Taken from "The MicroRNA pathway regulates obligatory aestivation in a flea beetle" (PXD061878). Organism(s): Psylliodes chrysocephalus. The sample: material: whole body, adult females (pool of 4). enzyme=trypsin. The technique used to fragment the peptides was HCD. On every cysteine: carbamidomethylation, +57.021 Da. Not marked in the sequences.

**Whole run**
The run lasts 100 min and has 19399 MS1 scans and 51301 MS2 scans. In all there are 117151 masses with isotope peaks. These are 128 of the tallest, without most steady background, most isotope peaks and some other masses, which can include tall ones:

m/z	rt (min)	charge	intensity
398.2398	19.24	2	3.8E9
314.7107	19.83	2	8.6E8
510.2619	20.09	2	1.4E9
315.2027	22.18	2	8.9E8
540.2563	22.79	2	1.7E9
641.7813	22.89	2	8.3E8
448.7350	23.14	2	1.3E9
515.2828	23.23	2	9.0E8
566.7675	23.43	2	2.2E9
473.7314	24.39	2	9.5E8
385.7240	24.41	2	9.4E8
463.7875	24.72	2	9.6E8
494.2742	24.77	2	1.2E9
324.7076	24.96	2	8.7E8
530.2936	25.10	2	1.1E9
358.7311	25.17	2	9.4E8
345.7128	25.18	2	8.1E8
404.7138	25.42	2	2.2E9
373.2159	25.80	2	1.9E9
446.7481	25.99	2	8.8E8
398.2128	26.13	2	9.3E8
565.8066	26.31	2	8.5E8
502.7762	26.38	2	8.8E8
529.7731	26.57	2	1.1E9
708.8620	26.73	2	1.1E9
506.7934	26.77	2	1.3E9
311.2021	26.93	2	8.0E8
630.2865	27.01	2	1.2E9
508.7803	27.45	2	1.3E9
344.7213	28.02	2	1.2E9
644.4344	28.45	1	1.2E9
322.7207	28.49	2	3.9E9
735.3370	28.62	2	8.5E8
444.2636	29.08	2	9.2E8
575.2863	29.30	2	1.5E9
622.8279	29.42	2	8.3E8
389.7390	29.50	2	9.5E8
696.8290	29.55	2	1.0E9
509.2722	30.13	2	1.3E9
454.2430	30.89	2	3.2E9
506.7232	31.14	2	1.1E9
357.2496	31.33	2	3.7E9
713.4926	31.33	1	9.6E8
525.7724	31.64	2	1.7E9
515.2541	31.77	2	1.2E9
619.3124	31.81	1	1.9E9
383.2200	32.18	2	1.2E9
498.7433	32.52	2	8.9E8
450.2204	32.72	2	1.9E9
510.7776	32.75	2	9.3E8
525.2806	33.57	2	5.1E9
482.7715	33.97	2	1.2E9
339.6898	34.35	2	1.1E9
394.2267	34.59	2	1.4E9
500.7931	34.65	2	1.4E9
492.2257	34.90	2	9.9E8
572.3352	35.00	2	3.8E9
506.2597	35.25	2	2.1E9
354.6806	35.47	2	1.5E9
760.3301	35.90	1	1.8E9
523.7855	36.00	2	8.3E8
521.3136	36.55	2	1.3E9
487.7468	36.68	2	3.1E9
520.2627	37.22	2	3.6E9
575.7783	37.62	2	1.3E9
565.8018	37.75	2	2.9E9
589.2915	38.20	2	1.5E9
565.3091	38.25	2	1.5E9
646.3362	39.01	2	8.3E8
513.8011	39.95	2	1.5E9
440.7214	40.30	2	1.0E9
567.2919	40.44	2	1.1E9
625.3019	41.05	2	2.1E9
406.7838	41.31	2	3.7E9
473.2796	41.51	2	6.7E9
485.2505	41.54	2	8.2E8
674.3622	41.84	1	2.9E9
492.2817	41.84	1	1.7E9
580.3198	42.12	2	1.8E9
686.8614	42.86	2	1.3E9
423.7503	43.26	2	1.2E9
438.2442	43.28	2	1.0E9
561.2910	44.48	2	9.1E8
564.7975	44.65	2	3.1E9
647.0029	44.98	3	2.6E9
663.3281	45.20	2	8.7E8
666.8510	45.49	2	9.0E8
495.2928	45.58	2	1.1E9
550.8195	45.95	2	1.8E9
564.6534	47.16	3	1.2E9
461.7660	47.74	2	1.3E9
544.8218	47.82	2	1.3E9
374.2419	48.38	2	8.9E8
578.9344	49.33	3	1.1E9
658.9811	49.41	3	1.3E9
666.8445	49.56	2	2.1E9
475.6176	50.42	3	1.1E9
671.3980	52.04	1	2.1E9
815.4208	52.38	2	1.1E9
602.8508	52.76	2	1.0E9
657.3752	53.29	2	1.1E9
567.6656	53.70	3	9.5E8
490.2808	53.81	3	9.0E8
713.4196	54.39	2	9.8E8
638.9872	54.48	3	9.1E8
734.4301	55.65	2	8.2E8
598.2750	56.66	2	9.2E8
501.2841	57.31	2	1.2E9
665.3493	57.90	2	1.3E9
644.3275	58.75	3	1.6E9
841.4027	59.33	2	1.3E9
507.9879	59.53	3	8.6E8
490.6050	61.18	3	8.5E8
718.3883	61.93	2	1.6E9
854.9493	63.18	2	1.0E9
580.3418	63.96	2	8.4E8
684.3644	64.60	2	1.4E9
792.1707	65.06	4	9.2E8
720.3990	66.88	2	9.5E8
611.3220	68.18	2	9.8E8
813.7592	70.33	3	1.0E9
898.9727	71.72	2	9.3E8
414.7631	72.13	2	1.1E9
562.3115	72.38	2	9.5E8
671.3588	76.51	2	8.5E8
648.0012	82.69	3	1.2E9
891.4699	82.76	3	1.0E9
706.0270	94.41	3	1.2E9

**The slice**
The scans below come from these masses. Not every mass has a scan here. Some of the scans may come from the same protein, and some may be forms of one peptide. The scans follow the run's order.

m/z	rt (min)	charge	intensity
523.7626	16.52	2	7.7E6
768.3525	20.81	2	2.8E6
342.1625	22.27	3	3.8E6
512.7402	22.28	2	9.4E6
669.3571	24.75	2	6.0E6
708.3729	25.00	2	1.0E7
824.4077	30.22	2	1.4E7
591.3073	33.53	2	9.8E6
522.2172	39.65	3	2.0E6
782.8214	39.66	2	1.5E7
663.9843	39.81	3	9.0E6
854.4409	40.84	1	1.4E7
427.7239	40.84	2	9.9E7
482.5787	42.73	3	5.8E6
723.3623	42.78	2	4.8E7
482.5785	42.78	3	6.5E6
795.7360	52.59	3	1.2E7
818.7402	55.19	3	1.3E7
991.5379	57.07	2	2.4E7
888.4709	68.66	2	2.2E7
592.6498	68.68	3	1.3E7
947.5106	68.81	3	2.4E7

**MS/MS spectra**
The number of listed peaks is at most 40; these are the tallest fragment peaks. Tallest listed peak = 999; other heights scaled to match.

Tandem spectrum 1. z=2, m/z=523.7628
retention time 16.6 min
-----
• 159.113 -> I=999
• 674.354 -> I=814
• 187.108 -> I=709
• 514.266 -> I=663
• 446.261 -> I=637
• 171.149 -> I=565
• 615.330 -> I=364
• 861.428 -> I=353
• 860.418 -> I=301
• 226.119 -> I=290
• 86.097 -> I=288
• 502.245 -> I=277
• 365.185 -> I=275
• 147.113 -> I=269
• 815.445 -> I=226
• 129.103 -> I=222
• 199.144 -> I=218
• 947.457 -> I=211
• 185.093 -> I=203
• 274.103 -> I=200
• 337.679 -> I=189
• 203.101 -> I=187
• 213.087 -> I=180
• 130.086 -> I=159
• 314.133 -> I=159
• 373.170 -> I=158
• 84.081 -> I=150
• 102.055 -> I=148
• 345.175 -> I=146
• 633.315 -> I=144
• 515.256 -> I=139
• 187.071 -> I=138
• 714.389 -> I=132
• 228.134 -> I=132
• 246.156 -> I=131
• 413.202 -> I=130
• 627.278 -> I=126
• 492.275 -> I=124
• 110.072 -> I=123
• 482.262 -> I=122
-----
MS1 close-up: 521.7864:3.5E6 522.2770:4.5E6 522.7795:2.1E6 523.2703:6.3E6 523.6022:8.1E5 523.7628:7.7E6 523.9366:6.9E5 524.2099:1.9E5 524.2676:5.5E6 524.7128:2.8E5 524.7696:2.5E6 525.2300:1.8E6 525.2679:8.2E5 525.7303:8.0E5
Explained peaks:
- y1, 147.113
- y4, 446.261
- y6, 674.354
- y6^2+, 337.679
- y8, 860.418
- y9, 947.457
- b2, 187.108
- b4, 373.170
- y1-H2O, 129.103
- y1-NH3, 130.086
- b3-H2O, 226.119
- a2, 159.113
- a4, 345.175
- internal-TT-H2O, 185.093
- internal-GE, 187.071
- internal-TT, 203.101
- internal-SGE, 274.103
- Imm-K-NH3, 84.081
- Imm-E, 102.055
Candidate sequences:
- VSGEPMPTTK, probability 90%
Source protein: non-specific serine/threonine protein kinase (PSYICH_LOCUS4557, A0A9P0CR31)

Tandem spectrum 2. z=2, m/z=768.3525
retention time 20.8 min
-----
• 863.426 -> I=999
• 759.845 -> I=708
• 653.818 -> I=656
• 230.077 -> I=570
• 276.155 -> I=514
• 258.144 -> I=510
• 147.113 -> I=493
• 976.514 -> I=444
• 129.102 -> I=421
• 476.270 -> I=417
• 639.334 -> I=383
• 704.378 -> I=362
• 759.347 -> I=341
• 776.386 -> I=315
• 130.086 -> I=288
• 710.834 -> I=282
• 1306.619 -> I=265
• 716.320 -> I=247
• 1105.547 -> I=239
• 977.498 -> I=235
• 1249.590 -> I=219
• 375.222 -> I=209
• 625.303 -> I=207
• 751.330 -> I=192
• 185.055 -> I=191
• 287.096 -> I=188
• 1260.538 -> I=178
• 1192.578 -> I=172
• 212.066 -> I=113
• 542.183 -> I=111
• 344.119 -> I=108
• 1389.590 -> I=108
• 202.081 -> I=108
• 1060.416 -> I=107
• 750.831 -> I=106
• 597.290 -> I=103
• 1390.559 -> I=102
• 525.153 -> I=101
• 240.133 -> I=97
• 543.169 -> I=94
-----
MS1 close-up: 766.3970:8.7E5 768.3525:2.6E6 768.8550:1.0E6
Explained peaks:
- y1, 147.113
- y2, 276.155
- y3, 375.222
- y4, 476.270
- y5, 639.334
- y6, 776.386
- y7, 863.426
- y8, 976.514
- y9, 1105.547
- y10, 1192.578
- y11, 1249.590
- y11^2+, 625.303
- y12, 1306.619
- y12^2+, 653.818
- y13^2+, 710.834
- b2, 230.077
- b3, 287.096
- b4, 344.119
- b10, 1060.416
- b12, 1260.538
- b13, 1389.590
- y1-H2O, 129.102
- y1-NH3, 130.086
- y2-H2O, 258.144
- b2-H2O, 212.066
- b6-H2O, 542.183
- b6-NH3, 543.169
- a2, 202.081
- p-H2O^2+, 759.347
- p-NH3^2+, 759.845
Candidate sequences:
- DNGGSEISHYTVEK, probability 99%
Source protein: non-specific serine/threonine protein kinase (PSYICH_LOCUS4557, A0A9P0CR31)

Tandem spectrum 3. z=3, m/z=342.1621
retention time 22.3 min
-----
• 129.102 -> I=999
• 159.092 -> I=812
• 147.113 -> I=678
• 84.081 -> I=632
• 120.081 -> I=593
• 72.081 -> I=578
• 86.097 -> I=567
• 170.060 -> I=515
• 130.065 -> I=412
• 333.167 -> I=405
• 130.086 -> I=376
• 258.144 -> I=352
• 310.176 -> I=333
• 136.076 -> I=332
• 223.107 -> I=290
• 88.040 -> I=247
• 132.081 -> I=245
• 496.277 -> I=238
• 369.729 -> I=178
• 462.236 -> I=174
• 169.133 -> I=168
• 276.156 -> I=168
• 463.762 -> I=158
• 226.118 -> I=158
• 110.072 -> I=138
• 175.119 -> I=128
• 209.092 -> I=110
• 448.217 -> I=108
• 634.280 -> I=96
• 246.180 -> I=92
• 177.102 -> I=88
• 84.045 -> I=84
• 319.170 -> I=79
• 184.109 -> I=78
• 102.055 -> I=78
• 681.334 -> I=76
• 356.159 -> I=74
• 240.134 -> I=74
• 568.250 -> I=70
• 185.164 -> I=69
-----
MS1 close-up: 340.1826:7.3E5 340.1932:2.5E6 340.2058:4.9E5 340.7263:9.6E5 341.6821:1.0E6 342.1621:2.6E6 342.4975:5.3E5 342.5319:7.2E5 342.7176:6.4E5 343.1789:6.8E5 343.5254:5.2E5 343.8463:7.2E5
Explained peaks:
- y1, 147.113
- y2, 276.156
- y3, 462.236
- y5, 634.280
- b4, 448.217
- y1-H2O, 129.102
- y1-NH3, 130.086
- y2-H2O, 258.144
- y3-NH3^2+, 223.107
- b2-H2O, 226.118
- a1, 88.040
- Imm-E-H2O, 84.045
- Imm-K-NH3, 84.081
- Imm-E, 102.055
- Imm-F, 120.081
- Imm-W, 159.092
Candidate sequences:
- DKFGDWEK, probability 99%
Source protein: non-specific serine/threonine protein kinase (PSYICH_LOCUS4557, A0A9P0CR31)

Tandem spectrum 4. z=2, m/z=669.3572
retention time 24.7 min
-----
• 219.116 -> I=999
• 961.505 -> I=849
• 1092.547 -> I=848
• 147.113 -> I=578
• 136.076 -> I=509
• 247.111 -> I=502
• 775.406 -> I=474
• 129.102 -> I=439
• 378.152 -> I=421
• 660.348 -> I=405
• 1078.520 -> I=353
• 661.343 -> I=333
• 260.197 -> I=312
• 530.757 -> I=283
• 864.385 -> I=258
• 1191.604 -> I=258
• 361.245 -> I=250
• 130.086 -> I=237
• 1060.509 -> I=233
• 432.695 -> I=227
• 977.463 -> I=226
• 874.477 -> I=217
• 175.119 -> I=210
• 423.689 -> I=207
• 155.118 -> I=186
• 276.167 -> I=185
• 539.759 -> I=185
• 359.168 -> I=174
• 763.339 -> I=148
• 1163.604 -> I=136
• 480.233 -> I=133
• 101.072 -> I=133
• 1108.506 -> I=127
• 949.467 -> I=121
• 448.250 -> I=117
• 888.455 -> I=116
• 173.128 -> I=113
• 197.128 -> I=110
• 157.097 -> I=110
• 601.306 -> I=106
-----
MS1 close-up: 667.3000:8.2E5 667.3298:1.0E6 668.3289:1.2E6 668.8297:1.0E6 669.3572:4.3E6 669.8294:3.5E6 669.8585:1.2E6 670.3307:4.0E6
Explained peaks:
- y1, 147.113
- y2, 260.197
- y3, 361.245
- b3, 359.168
- b7, 763.339
- b8, 864.385
- b8^2+, 432.695
- b9, 977.463
- b10, 1078.520
- b10^2+, 539.759
- b11, 1191.604
- y1-H2O, 129.102
- y1-NH3, 130.086
- y11-H2O, 1163.604
- b8-H2O^2+, 423.689
- b9-H2O^2+, 480.233
- b10-H2O, 1060.509
- b10-H2O^2+, 530.757
- p-H2O^2+, 660.348
- Imm-Y, 136.076
Candidate sequences:
- RSDSGPYTLTIK, probability 99%
Source protein: non-specific serine/threonine protein kinase (PSYICH_LOCUS4557, A0A9P0CR31)
Probably co-isolated: M[Oxidation]VMSVNNVTATR (2+, m/z 669.83): y1 175.119, b2 247.111, y2 276.167, b3 378.152, y4 448.250, y7 775.406, y8 874.477, y9 961.505, y10 1092.547

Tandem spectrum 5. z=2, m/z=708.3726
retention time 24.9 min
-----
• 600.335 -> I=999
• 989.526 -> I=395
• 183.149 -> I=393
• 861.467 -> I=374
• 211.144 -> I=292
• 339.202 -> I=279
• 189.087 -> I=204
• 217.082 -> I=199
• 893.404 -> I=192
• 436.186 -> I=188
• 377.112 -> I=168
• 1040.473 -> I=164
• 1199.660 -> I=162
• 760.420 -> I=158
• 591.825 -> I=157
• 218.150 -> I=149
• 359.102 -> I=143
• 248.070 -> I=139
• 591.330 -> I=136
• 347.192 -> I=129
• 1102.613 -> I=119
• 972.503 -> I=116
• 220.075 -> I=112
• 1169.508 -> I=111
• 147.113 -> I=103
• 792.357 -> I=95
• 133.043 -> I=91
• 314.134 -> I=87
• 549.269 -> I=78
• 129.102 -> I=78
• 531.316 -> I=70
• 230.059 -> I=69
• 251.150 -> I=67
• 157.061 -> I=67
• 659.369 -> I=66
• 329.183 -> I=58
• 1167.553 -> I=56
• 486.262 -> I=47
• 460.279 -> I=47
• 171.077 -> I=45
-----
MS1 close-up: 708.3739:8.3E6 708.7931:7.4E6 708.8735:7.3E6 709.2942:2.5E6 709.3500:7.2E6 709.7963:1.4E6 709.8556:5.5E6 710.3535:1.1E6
Explained peaks:
- y1, 147.113
- y2, 218.150
- y3, 347.192
- y4, 460.279
- y5, 531.316
- y6, 659.369
- y7, 760.420
- y8, 861.467
- y9, 989.526
- y10, 1102.613
- y11, 1199.660
- y11^2+, 600.335
- b2, 217.082
- b3, 314.134
- y1-H2O, 129.102
- y3-H2O, 329.183
- y9-NH3, 972.503
- y9-H2O^2+, 486.262
- y11-H2O^2+, 591.330
- y11-NH3^2+, 591.825
- a2, 189.087
- internal-PL-CO, 183.149
- internal-PL, 211.144
- internal-PLQ, 339.202
Candidate sequences:
- SEPLQTTQAIEAK, probability 99%
Source protein: non-specific serine/threonine protein kinase (PSYICH_LOCUS4557, A0A9P0CR31)
Probably co-isolated: CSEFTNEICEK (2+, m/z 708.79): b2 248.070, b3 377.112, y3 436.186, y4 549.269, y6 792.357, y7 893.404, y8 1040.473, y9 1169.508

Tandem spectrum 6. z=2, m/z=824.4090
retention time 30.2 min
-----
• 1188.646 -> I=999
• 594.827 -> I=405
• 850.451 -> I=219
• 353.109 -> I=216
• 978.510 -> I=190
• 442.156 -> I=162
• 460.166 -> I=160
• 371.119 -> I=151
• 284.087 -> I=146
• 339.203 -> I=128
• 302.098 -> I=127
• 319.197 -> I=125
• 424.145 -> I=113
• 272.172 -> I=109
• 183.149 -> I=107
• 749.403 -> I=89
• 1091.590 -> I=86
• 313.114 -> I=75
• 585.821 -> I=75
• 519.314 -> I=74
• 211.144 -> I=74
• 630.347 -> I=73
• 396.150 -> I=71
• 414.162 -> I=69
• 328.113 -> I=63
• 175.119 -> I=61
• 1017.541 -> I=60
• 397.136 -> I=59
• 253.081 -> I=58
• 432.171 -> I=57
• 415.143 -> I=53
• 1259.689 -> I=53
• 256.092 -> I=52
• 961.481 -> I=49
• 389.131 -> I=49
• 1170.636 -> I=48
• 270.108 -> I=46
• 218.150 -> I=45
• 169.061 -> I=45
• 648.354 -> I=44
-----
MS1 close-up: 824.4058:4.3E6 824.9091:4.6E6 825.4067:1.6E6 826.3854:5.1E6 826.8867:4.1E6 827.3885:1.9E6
Explained peaks:
- y2, 218.150
- y3, 319.197
- y5, 519.314
- y6, 648.354
- y7, 749.403
- y8, 850.451
- y9, 978.510
- y10, 1091.590
- y11, 1188.646
- y11^2+, 594.827
- y12, 1259.689
- y12^2+, 630.347
- b3, 302.098
- b4, 389.131
- b5, 460.166
- y9-NH3, 961.481
- y11-H2O, 1170.636
- y11-H2O^2+, 585.821
- b2-H2O, 169.061
- b3-H2O, 284.087
- b4-H2O, 371.119
- b5-H2O, 442.156
- a5, 432.171
- internal-PL-CO, 183.149
- internal-PL, 211.144
- internal-PLQ, 339.203
Candidate sequences:
- EGDSAPLQTTESITAK, probability 99%
Source protein: non-specific serine/threonine protein kinase (PSYICH_LOCUS4557, A0A9P0CR31)

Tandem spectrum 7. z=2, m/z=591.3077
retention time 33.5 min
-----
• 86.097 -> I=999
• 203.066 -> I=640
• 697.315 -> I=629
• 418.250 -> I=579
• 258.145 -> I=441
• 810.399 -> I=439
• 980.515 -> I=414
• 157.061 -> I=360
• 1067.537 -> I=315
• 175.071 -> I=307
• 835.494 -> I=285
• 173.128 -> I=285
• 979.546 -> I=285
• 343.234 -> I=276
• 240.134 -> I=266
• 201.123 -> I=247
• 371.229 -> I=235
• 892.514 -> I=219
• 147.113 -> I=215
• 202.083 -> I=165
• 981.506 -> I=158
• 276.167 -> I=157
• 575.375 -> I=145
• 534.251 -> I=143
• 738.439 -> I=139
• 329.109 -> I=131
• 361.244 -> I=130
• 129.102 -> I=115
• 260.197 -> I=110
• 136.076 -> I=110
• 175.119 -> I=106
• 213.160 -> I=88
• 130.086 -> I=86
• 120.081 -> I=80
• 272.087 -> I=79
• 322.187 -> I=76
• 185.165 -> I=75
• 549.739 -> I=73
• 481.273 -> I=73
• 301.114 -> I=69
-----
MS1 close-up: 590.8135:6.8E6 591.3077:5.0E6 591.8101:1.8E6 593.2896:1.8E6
Compared with scan 4, the neutral mass is about 156.10 Da lighter. Shared peaks include scan 4's y1, y2 and y3. Shifted by that mass: scan 4's b3 to 203.066 (b2 here).
Explained peaks:
- y1, 147.113
- y2, 260.197
- y3, 361.244
- y5, 575.375
- y6, 738.439
- y7, 835.494
- y7^2+, 418.250
- y8, 892.514
- y9, 979.546
- b2, 203.066
- y1-H2O, 129.102
- y1-NH3, 130.086
- y3-H2O, 343.234
- y9-H2O^2+, 481.273
- b3-H2O, 272.087
- b4-H2O, 329.109
- a2, 175.071
- Imm-L/I, 86.097
- Imm-Y, 136.076
Candidate sequences:
- SDSGPYTLTIK, probability 99%
Source protein: non-specific serine/threonine protein kinase (PSYICH_LOCUS4557, A0A9P0CR31)
Probably co-isolated: ISGLIYEETR (2+, m/z 590.81): y1 175.119, b2 201.123, b3 258.145, y2 276.167, b4 371.229, y4 534.251, y5 697.315, y6 810.399, y9 1067.537

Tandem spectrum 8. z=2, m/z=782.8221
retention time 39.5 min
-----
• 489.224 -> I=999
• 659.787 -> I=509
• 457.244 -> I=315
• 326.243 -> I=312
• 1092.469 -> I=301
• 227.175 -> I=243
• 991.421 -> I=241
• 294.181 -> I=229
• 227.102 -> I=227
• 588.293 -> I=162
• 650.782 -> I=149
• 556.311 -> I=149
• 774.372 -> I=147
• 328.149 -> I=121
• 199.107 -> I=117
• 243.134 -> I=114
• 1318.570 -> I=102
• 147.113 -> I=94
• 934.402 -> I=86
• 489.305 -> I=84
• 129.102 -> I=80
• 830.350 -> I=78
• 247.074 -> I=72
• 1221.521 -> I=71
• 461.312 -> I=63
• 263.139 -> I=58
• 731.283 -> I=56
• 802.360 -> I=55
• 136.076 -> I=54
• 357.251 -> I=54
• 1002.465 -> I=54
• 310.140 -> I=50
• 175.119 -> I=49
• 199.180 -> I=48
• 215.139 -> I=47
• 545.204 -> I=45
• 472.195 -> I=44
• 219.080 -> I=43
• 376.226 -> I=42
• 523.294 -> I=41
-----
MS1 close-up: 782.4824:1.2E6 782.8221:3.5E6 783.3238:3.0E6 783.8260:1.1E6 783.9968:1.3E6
Explained peaks:
- y1, 175.119
- y4, 489.224
- y5, 588.293
- y6, 774.372
- y7, 934.402
- y8, 991.421
- y9, 1092.469
- y10, 1221.521
- y11, 1318.570
- y11^2+, 659.787
- b2, 247.074
- y4-NH3, 472.195
- y11-H2O^2+, 650.782
- a2, 219.080
- internal-PE-CO, 199.107
- internal-PE, 227.102
- internal-PET-H2O, 310.140
- internal-PET, 328.149
- internal-PETGC, 545.204
- internal-PETGCW, 731.283
Candidate sequences:
- MDPETGCWVPCGR, probability 99%
Source protein: non-specific serine/threonine protein kinase (PSYICH_LOCUS4557, A0A9P0CR31)

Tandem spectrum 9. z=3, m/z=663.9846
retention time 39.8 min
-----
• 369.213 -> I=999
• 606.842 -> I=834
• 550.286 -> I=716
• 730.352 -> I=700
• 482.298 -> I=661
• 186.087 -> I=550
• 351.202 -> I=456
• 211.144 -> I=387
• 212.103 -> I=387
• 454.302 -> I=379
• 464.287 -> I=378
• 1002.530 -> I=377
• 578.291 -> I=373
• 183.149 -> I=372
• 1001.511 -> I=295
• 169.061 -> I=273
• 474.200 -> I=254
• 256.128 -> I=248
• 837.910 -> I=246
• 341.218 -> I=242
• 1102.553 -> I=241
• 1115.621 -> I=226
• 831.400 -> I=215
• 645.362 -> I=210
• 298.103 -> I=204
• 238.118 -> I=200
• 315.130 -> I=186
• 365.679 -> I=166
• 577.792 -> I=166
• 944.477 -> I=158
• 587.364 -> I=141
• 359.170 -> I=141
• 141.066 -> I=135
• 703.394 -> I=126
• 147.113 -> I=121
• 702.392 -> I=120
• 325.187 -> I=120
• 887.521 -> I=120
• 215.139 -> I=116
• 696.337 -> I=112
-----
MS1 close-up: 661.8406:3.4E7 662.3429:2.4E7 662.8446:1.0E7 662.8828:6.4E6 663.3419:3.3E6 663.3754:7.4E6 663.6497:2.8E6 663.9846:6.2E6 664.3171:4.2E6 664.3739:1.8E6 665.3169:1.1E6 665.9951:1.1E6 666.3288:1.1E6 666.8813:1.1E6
Explained peaks:
- y1, 147.113
- y6, 730.352
- y6^2+, 365.679
- y7, 831.400
- y8, 944.477
- y9, 1001.511
- y10, 1102.553
- y15^2+, 837.910
- b2, 186.087
- b3, 315.130
- b2-NH3, 169.061
- b3-NH3, 298.103
- internal-TPG-H2O, 238.118
- internal-TPG, 256.128
- internal-PNF, 359.170
- internal-GLTP, 369.213
- internal-PNFD, 474.200
Candidate sequences:
- ANEPNFDVTGLTPGHEYK isolated at M+1, probability 90%
Source protein: non-specific serine/threonine protein kinase (PSYICH_LOCUS4557, A0A9P0CR31)

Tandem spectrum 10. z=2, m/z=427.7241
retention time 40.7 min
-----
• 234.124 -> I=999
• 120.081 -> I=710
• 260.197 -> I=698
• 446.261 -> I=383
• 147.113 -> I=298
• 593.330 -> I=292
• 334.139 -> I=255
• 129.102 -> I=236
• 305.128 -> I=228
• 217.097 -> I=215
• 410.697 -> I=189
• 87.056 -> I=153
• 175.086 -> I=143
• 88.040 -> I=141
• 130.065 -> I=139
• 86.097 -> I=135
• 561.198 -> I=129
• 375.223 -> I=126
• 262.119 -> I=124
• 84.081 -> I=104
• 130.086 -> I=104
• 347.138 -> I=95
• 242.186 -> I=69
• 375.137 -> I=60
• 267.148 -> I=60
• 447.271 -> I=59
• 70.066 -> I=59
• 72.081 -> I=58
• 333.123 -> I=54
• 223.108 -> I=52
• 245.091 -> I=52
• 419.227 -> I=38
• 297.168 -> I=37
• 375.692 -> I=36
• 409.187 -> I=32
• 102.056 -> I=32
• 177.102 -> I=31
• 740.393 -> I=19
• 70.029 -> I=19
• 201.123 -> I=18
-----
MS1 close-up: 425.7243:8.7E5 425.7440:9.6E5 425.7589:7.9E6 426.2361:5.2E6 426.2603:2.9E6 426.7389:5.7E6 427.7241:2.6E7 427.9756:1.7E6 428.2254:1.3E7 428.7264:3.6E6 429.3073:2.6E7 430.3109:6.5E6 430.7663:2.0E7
Explained peaks:
- y1, 147.113
- y2, 260.197
- y3, 375.223
- y4, 446.261
- y5, 593.330
- y5^2+, 297.168
- y6, 740.393
- b2, 262.119
- b3, 409.187
- y1-H2O, 129.102
- y1-NH3, 130.086
- y2-H2O, 242.186
- b2-NH3, 245.091
- a1, 87.056
- a2, 234.124
- internal-FAD, 334.139
- Imm-K-NH3, 84.081
- Imm-L/I, 86.097
- Imm-D, 88.040
- Imm-F, 120.081
Candidate sequences:
- NFFADLK, probability 99%
Source protein: non-specific serine/threonine protein kinase (PSYICH_LOCUS4557, A0A9P0CR31)

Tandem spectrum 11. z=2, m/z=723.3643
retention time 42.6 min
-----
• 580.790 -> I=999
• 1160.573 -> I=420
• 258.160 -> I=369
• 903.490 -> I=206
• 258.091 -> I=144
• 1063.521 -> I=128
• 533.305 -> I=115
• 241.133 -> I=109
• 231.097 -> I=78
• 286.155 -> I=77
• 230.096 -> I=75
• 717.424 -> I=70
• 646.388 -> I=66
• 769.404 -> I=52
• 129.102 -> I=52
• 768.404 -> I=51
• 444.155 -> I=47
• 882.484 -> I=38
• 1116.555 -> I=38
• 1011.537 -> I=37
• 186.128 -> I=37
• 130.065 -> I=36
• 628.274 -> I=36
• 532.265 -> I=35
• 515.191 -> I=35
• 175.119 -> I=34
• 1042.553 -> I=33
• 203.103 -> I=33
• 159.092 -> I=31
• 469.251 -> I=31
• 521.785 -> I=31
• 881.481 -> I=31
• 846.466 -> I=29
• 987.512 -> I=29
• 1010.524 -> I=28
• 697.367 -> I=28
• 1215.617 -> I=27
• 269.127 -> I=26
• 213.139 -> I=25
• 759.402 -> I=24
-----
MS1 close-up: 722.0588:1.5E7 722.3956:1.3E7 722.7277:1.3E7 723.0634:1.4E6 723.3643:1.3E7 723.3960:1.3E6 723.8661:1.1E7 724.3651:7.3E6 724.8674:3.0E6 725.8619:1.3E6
Explained peaks:
- y1, 175.119
- y5, 533.305
- y6, 646.388
- y7, 717.424
- y8, 846.466
- y9, 903.490
- y10, 1063.521
- y10^2+, 532.265
- y11, 1160.573
- y11^2+, 580.790
- b2, 286.155
- a2, 258.160
- internal-PC-CO, 230.096
- internal-PC, 258.091
- internal-PCGE, 444.155
- internal-PCGEA, 515.191
- internal-PCGEAI, 628.274
- Imm-W, 159.092
Candidate sequences:
- WVPCGEAIGTSLR, probability 99%
Source protein: non-specific serine/threonine protein kinase (PSYICH_LOCUS4557, A0A9P0CR31)
Probably co-isolated: KKLEADINELEIALDHANK (3+, m/z 722.06): y4 469.251, y6 697.367, y7 768.404, y8 881.481, y9 1010.524

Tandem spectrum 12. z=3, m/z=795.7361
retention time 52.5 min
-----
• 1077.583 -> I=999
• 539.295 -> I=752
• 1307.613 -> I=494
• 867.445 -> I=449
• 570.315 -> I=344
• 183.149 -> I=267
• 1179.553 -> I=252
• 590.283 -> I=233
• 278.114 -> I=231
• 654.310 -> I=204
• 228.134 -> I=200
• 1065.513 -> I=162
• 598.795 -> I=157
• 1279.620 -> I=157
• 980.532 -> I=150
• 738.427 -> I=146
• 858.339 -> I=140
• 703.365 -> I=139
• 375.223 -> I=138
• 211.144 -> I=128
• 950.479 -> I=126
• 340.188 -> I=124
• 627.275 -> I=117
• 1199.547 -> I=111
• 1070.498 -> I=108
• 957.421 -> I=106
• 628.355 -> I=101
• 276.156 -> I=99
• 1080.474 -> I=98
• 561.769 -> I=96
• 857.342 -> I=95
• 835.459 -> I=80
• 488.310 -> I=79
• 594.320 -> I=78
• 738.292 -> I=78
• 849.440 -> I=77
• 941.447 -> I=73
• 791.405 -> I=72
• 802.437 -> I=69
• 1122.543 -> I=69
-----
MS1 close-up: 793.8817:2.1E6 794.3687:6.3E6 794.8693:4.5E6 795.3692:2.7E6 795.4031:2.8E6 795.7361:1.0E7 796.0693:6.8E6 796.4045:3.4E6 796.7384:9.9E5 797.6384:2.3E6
Explained peaks:
- y2, 276.156
- y3, 375.223
- y4, 488.310
- y7, 867.445
- y8, 980.532
- y9, 1077.583
- y9^2+, 539.295
- b2, 228.134
- b4, 570.315
- b7, 835.459
- b8, 950.479
- b9, 1065.513
- b10, 1122.543
- b10^2+, 561.769
- b11, 1179.553
- b11^2+, 590.283
- b12, 1307.613
- b12^2+, 654.310
- y7-H2O, 849.440
- y10-H2O^2+, 594.320
- a12, 1279.620
- internal-PI-CO, 183.149
- internal-PI, 211.144
- internal-PIE, 340.188
- internal-PIESYI, 703.365
Candidate sequences:
- LNWRPPADDGGQPIESYIVEK isolated at M+1, probability 99%
Source protein: non-specific serine/threonine protein kinase (PSYICH_LOCUS4557, A0A9P0CR31)

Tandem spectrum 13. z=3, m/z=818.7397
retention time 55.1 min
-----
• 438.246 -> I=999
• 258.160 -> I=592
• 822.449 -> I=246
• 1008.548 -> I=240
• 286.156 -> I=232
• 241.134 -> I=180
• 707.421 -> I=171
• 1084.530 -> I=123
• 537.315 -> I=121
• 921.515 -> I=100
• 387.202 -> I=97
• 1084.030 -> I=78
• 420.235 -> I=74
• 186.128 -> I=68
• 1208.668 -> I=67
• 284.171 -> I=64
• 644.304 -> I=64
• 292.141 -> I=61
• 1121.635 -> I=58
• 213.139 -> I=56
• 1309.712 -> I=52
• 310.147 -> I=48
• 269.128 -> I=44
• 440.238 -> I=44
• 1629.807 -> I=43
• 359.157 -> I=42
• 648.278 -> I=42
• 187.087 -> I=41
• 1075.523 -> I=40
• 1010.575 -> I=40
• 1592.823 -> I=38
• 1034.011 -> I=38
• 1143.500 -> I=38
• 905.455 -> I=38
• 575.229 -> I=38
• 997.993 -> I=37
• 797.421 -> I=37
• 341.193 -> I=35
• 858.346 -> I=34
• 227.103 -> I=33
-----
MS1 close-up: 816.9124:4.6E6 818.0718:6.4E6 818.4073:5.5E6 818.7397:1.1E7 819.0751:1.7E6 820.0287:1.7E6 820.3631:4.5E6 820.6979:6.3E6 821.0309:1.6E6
Explained peaks:
- y2, 284.171
- y3, 341.193
- y4, 438.246
- y5, 537.315
- y7, 707.421
- y8, 822.449
- y9, 921.515
- y10, 1008.548
- y11, 1121.635
- y12, 1208.668
- y13, 1309.712
- y16, 1592.823
- y20^2+, 997.993
- y22^2+, 1084.030
- b2, 286.156
- b3, 387.202
- b6, 644.304
- b11, 1143.500
- y4-H2O, 420.235
- y22-NH3^2+, 1075.523
- a2, 258.160
- internal-PE, 227.103
- internal-PGH, 292.141
- internal-TAGE, 359.157
- y22^2+ 13C, 1084.530
Candidate sequences:
- WVTAGETDGPETSLSVDGLVPGHK isolated at M+2, probability 99%
Source protein: non-specific serine/threonine protein kinase (PSYICH_LOCUS4557, A0A9P0CR31)

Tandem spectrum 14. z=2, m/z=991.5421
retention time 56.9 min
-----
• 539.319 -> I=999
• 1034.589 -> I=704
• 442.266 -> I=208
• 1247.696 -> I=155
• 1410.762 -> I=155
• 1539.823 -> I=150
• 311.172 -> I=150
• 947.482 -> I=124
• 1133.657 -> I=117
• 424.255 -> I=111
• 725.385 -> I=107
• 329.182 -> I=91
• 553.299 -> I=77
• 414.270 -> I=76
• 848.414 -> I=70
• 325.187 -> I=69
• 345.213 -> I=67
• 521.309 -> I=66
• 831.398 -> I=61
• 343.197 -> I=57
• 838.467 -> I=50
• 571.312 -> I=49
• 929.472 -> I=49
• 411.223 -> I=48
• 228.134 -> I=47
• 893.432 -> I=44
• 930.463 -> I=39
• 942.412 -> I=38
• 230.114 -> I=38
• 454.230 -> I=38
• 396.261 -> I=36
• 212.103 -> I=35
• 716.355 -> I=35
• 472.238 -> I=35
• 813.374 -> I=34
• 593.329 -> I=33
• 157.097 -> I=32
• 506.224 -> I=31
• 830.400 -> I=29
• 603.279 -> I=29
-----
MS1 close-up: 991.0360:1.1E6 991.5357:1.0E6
Explained peaks:
- y3, 345.213
- y5, 539.319
- y7, 725.385
- y8, 838.467
- y10, 1034.589
- y11, 1133.657
- y12, 1247.696
- y13, 1410.762
- b2, 157.097
- b3, 228.134
- b4, 329.182
- b5, 442.266
- b6, 571.312
- b8, 848.414
- b9, 947.482
- y5-H2O, 521.309
- b4-H2O, 311.172
- b5-H2O, 424.255
- b6-H2O, 553.299
- b7-H2O, 716.355
- b8-H2O, 830.400
- b9-H2O, 929.472
- b9-NH3, 930.463
- a5, 414.270
- internal-GAT-H2O, 212.103
- internal-GAT, 230.114
- internal-GATI, 343.197
- internal-EYNV, 506.224
- internal-PVIGEP, 593.329
- b8-H2O 13C, 831.398
Candidate sequences:
- VGATIEYNVPVIGEPPPTK isolated at M+1, probability 99%
Source protein: non-specific serine/threonine protein kinase (PSYICH_LOCUS4557, A0A9P0CR31)

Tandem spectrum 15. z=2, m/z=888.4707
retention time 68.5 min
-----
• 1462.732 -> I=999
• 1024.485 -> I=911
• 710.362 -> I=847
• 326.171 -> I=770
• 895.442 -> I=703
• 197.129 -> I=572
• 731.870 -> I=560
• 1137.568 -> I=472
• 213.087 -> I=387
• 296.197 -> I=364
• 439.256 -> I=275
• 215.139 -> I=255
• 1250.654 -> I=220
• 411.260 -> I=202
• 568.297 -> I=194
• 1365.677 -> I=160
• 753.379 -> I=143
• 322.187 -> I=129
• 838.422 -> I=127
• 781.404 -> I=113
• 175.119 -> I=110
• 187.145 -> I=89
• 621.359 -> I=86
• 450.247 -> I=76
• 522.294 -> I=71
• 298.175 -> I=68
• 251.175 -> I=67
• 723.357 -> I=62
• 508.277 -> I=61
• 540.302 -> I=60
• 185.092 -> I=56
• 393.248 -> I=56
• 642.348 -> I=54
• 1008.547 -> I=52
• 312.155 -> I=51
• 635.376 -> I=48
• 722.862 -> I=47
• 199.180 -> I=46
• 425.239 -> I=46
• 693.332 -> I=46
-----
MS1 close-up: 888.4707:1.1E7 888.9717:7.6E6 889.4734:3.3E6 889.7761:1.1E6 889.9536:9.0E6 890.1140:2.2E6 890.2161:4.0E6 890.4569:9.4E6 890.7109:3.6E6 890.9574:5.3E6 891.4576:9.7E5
Explained peaks:
- y1, 175.119
- y2, 322.187
- y3, 450.247
- y5, 710.362
- y6, 838.422
- y7, 895.442
- y8, 1024.485
- y9, 1137.568
- y10, 1250.654
- y11, 1365.677
- y12, 1462.732
- y12^2+, 731.870
- y13^2+, 781.404
- b2, 215.139
- b4, 411.260
- y5-NH3, 693.332
- y12-H2O^2+, 722.862
- y12-NH3^2+, 723.357
- b2-H2O, 197.129
- b3-H2O, 296.197
- b4-H2O, 393.248
- b5-H2O, 508.277
- b6-H2O, 621.359
- a2, 187.145
- internal-PD-CO, 185.092
- internal-PD, 213.087
- internal-TVP, 298.175
- internal-VPD, 312.155
- internal-PDL, 326.171
- internal-VPDL, 425.239
- internal-PDLI, 439.256
- internal-PDLIE, 568.297
Candidate sequences:
- ITVPDLIEGQPYQFR, probability 99%
Source protein: non-specific serine/threonine protein kinase (PSYICH_LOCUS4557, A0A9P0CR31)

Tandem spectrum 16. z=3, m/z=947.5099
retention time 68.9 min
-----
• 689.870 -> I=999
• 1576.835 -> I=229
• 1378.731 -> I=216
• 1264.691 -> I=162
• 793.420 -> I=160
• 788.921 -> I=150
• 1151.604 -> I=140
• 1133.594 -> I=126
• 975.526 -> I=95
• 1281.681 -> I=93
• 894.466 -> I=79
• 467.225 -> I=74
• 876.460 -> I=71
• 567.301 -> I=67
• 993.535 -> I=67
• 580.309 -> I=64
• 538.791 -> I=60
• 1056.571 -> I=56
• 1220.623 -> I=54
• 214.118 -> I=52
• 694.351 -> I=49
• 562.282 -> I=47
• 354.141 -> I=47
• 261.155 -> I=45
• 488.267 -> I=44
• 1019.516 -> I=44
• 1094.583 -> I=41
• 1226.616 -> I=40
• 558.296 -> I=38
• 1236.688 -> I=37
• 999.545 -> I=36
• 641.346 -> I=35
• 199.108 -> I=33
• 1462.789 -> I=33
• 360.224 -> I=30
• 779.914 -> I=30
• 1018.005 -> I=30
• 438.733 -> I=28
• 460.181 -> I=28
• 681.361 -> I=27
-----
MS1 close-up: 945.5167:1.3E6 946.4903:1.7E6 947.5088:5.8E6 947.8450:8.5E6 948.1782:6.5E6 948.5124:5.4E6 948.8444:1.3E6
Explained peaks:
- y2, 261.155
- y3, 360.224
- y5, 562.282
- y9, 999.545
- y10, 1056.571
- y12, 1281.681
- y12^2+, 641.346
- y13, 1378.731
- y13^2+, 689.870
- y15, 1576.835
- y15^2+, 788.921
- b3, 354.141
- b4, 467.225
- b5, 580.309
- b6, 694.351
- b7, 793.420
- b8, 894.466
- b9, 993.535
- b10, 1094.583
- b11, 1151.604
- b12, 1264.691
- b14, 1462.789
- y15-H2O^2+, 779.914
- b8-H2O, 876.460
- b8-H2O^2+, 438.733
- b9-H2O, 975.526
- b9-H2O^2+, 488.267
- b10-H2O^2+, 538.791
- b11-H2O, 1133.594
- b11-H2O^2+, 567.301
- a12, 1236.688
- internal-PT, 199.108
- internal-NV, 214.118
Candidate sequences:
- DTHIINVTVTGIPTPPQGPLQVSDVNK, probability 99%
Source protein: non-specific serine/threonine protein kinase (PSYICH_LOCUS4557, A0A9P0CR31)

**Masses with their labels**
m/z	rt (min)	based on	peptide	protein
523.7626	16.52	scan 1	VSGEPMPTTK	non-specific serine/threonine protein kinase (A0A9P0CR31)
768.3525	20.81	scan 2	DNGGSEISHYTVEK	non-specific serine/threonine protein kinase (A0A9P0CR31)
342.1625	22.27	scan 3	DKFGDWEK	non-specific serine/threonine protein kinase (A0A9P0CR31)
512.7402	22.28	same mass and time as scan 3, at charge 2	DKFGDWEK	non-specific serine/threonine protein kinase (A0A9P0CR31)
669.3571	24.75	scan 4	RSDSGPYTLTIK	non-specific serine/threonine protein kinase (A0A9P0CR31)
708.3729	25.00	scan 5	SEPLQTTQAIEAK	non-specific serine/threonine protein kinase (A0A9P0CR31)
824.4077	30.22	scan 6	EGDSAPLQTTESITAK	non-specific serine/threonine protein kinase (A0A9P0CR31)
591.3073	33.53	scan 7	SDSGPYTLTIK	non-specific serine/threonine protein kinase (A0A9P0CR31)
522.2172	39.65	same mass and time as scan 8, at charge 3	MDPETGCWVPCGR	non-specific serine/threonine protein kinase (A0A9P0CR31)
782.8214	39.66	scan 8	MDPETGCWVPCGR	non-specific serine/threonine protein kinase (A0A9P0CR31)
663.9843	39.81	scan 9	ANEPNFDVTGLTPGHEYK isolated at M+1	non-specific serine/threonine protein kinase (A0A9P0CR31)
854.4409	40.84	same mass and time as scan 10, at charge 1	NFFADLK	non-specific serine/threonine protein kinase (A0A9P0CR31)
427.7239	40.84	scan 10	NFFADLK	non-specific serine/threonine protein kinase (A0A9P0CR31)
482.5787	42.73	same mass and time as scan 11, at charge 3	WVPCGEAIGTSLR	non-specific serine/threonine protein kinase (A0A9P0CR31)
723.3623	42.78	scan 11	WVPCGEAIGTSLR	non-specific serine/threonine protein kinase (A0A9P0CR31)
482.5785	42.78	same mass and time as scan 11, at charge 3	WVPCGEAIGTSLR	non-specific serine/threonine protein kinase (A0A9P0CR31)
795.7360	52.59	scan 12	LNWRPPADDGGQPIESYIVEK isolated at M+1	non-specific serine/threonine protein kinase (A0A9P0CR31)
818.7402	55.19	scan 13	WVTAGETDGPETSLSVDGLVPGHK isolated at M+2	non-specific serine/threonine protein kinase (A0A9P0CR31)
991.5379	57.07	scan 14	VGATIEYNVPVIGEPPPTK isolated at M+1	non-specific serine/threonine protein kinase (A0A9P0CR31)
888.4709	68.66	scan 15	ITVPDLIEGQPYQFR	non-specific serine/threonine protein kinase (A0A9P0CR31)
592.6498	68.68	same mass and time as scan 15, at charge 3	ITVPDLIEGQPYQFR	non-specific serine/threonine protein kinase (A0A9P0CR31)
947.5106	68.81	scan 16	DTHIINVTVTGIPTPPQGPLQVSDVNK	non-specific serine/threonine protein kinase (A0A9P0CR31)

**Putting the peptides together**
- Scans 1, 2, 3, 4, 5, 6, 7, 8, 9, 10, 11, 12, 13, 14, 15 and 16: 16 peptides of non-specific serine/threonine protein kinase (PSYICH_LOCUS4557, A0A9P0CR31). These scans cover residues 4724-4750, 4776-4806, 4876-4883, 4894-4908, 4960-4969, 5049-5069, 5077-5100, 5114-5126, 5238-5244, 5247-5265, 5298-5309, 5353-5366, 5374-5386 and 5406-5421 of its 8904 residues.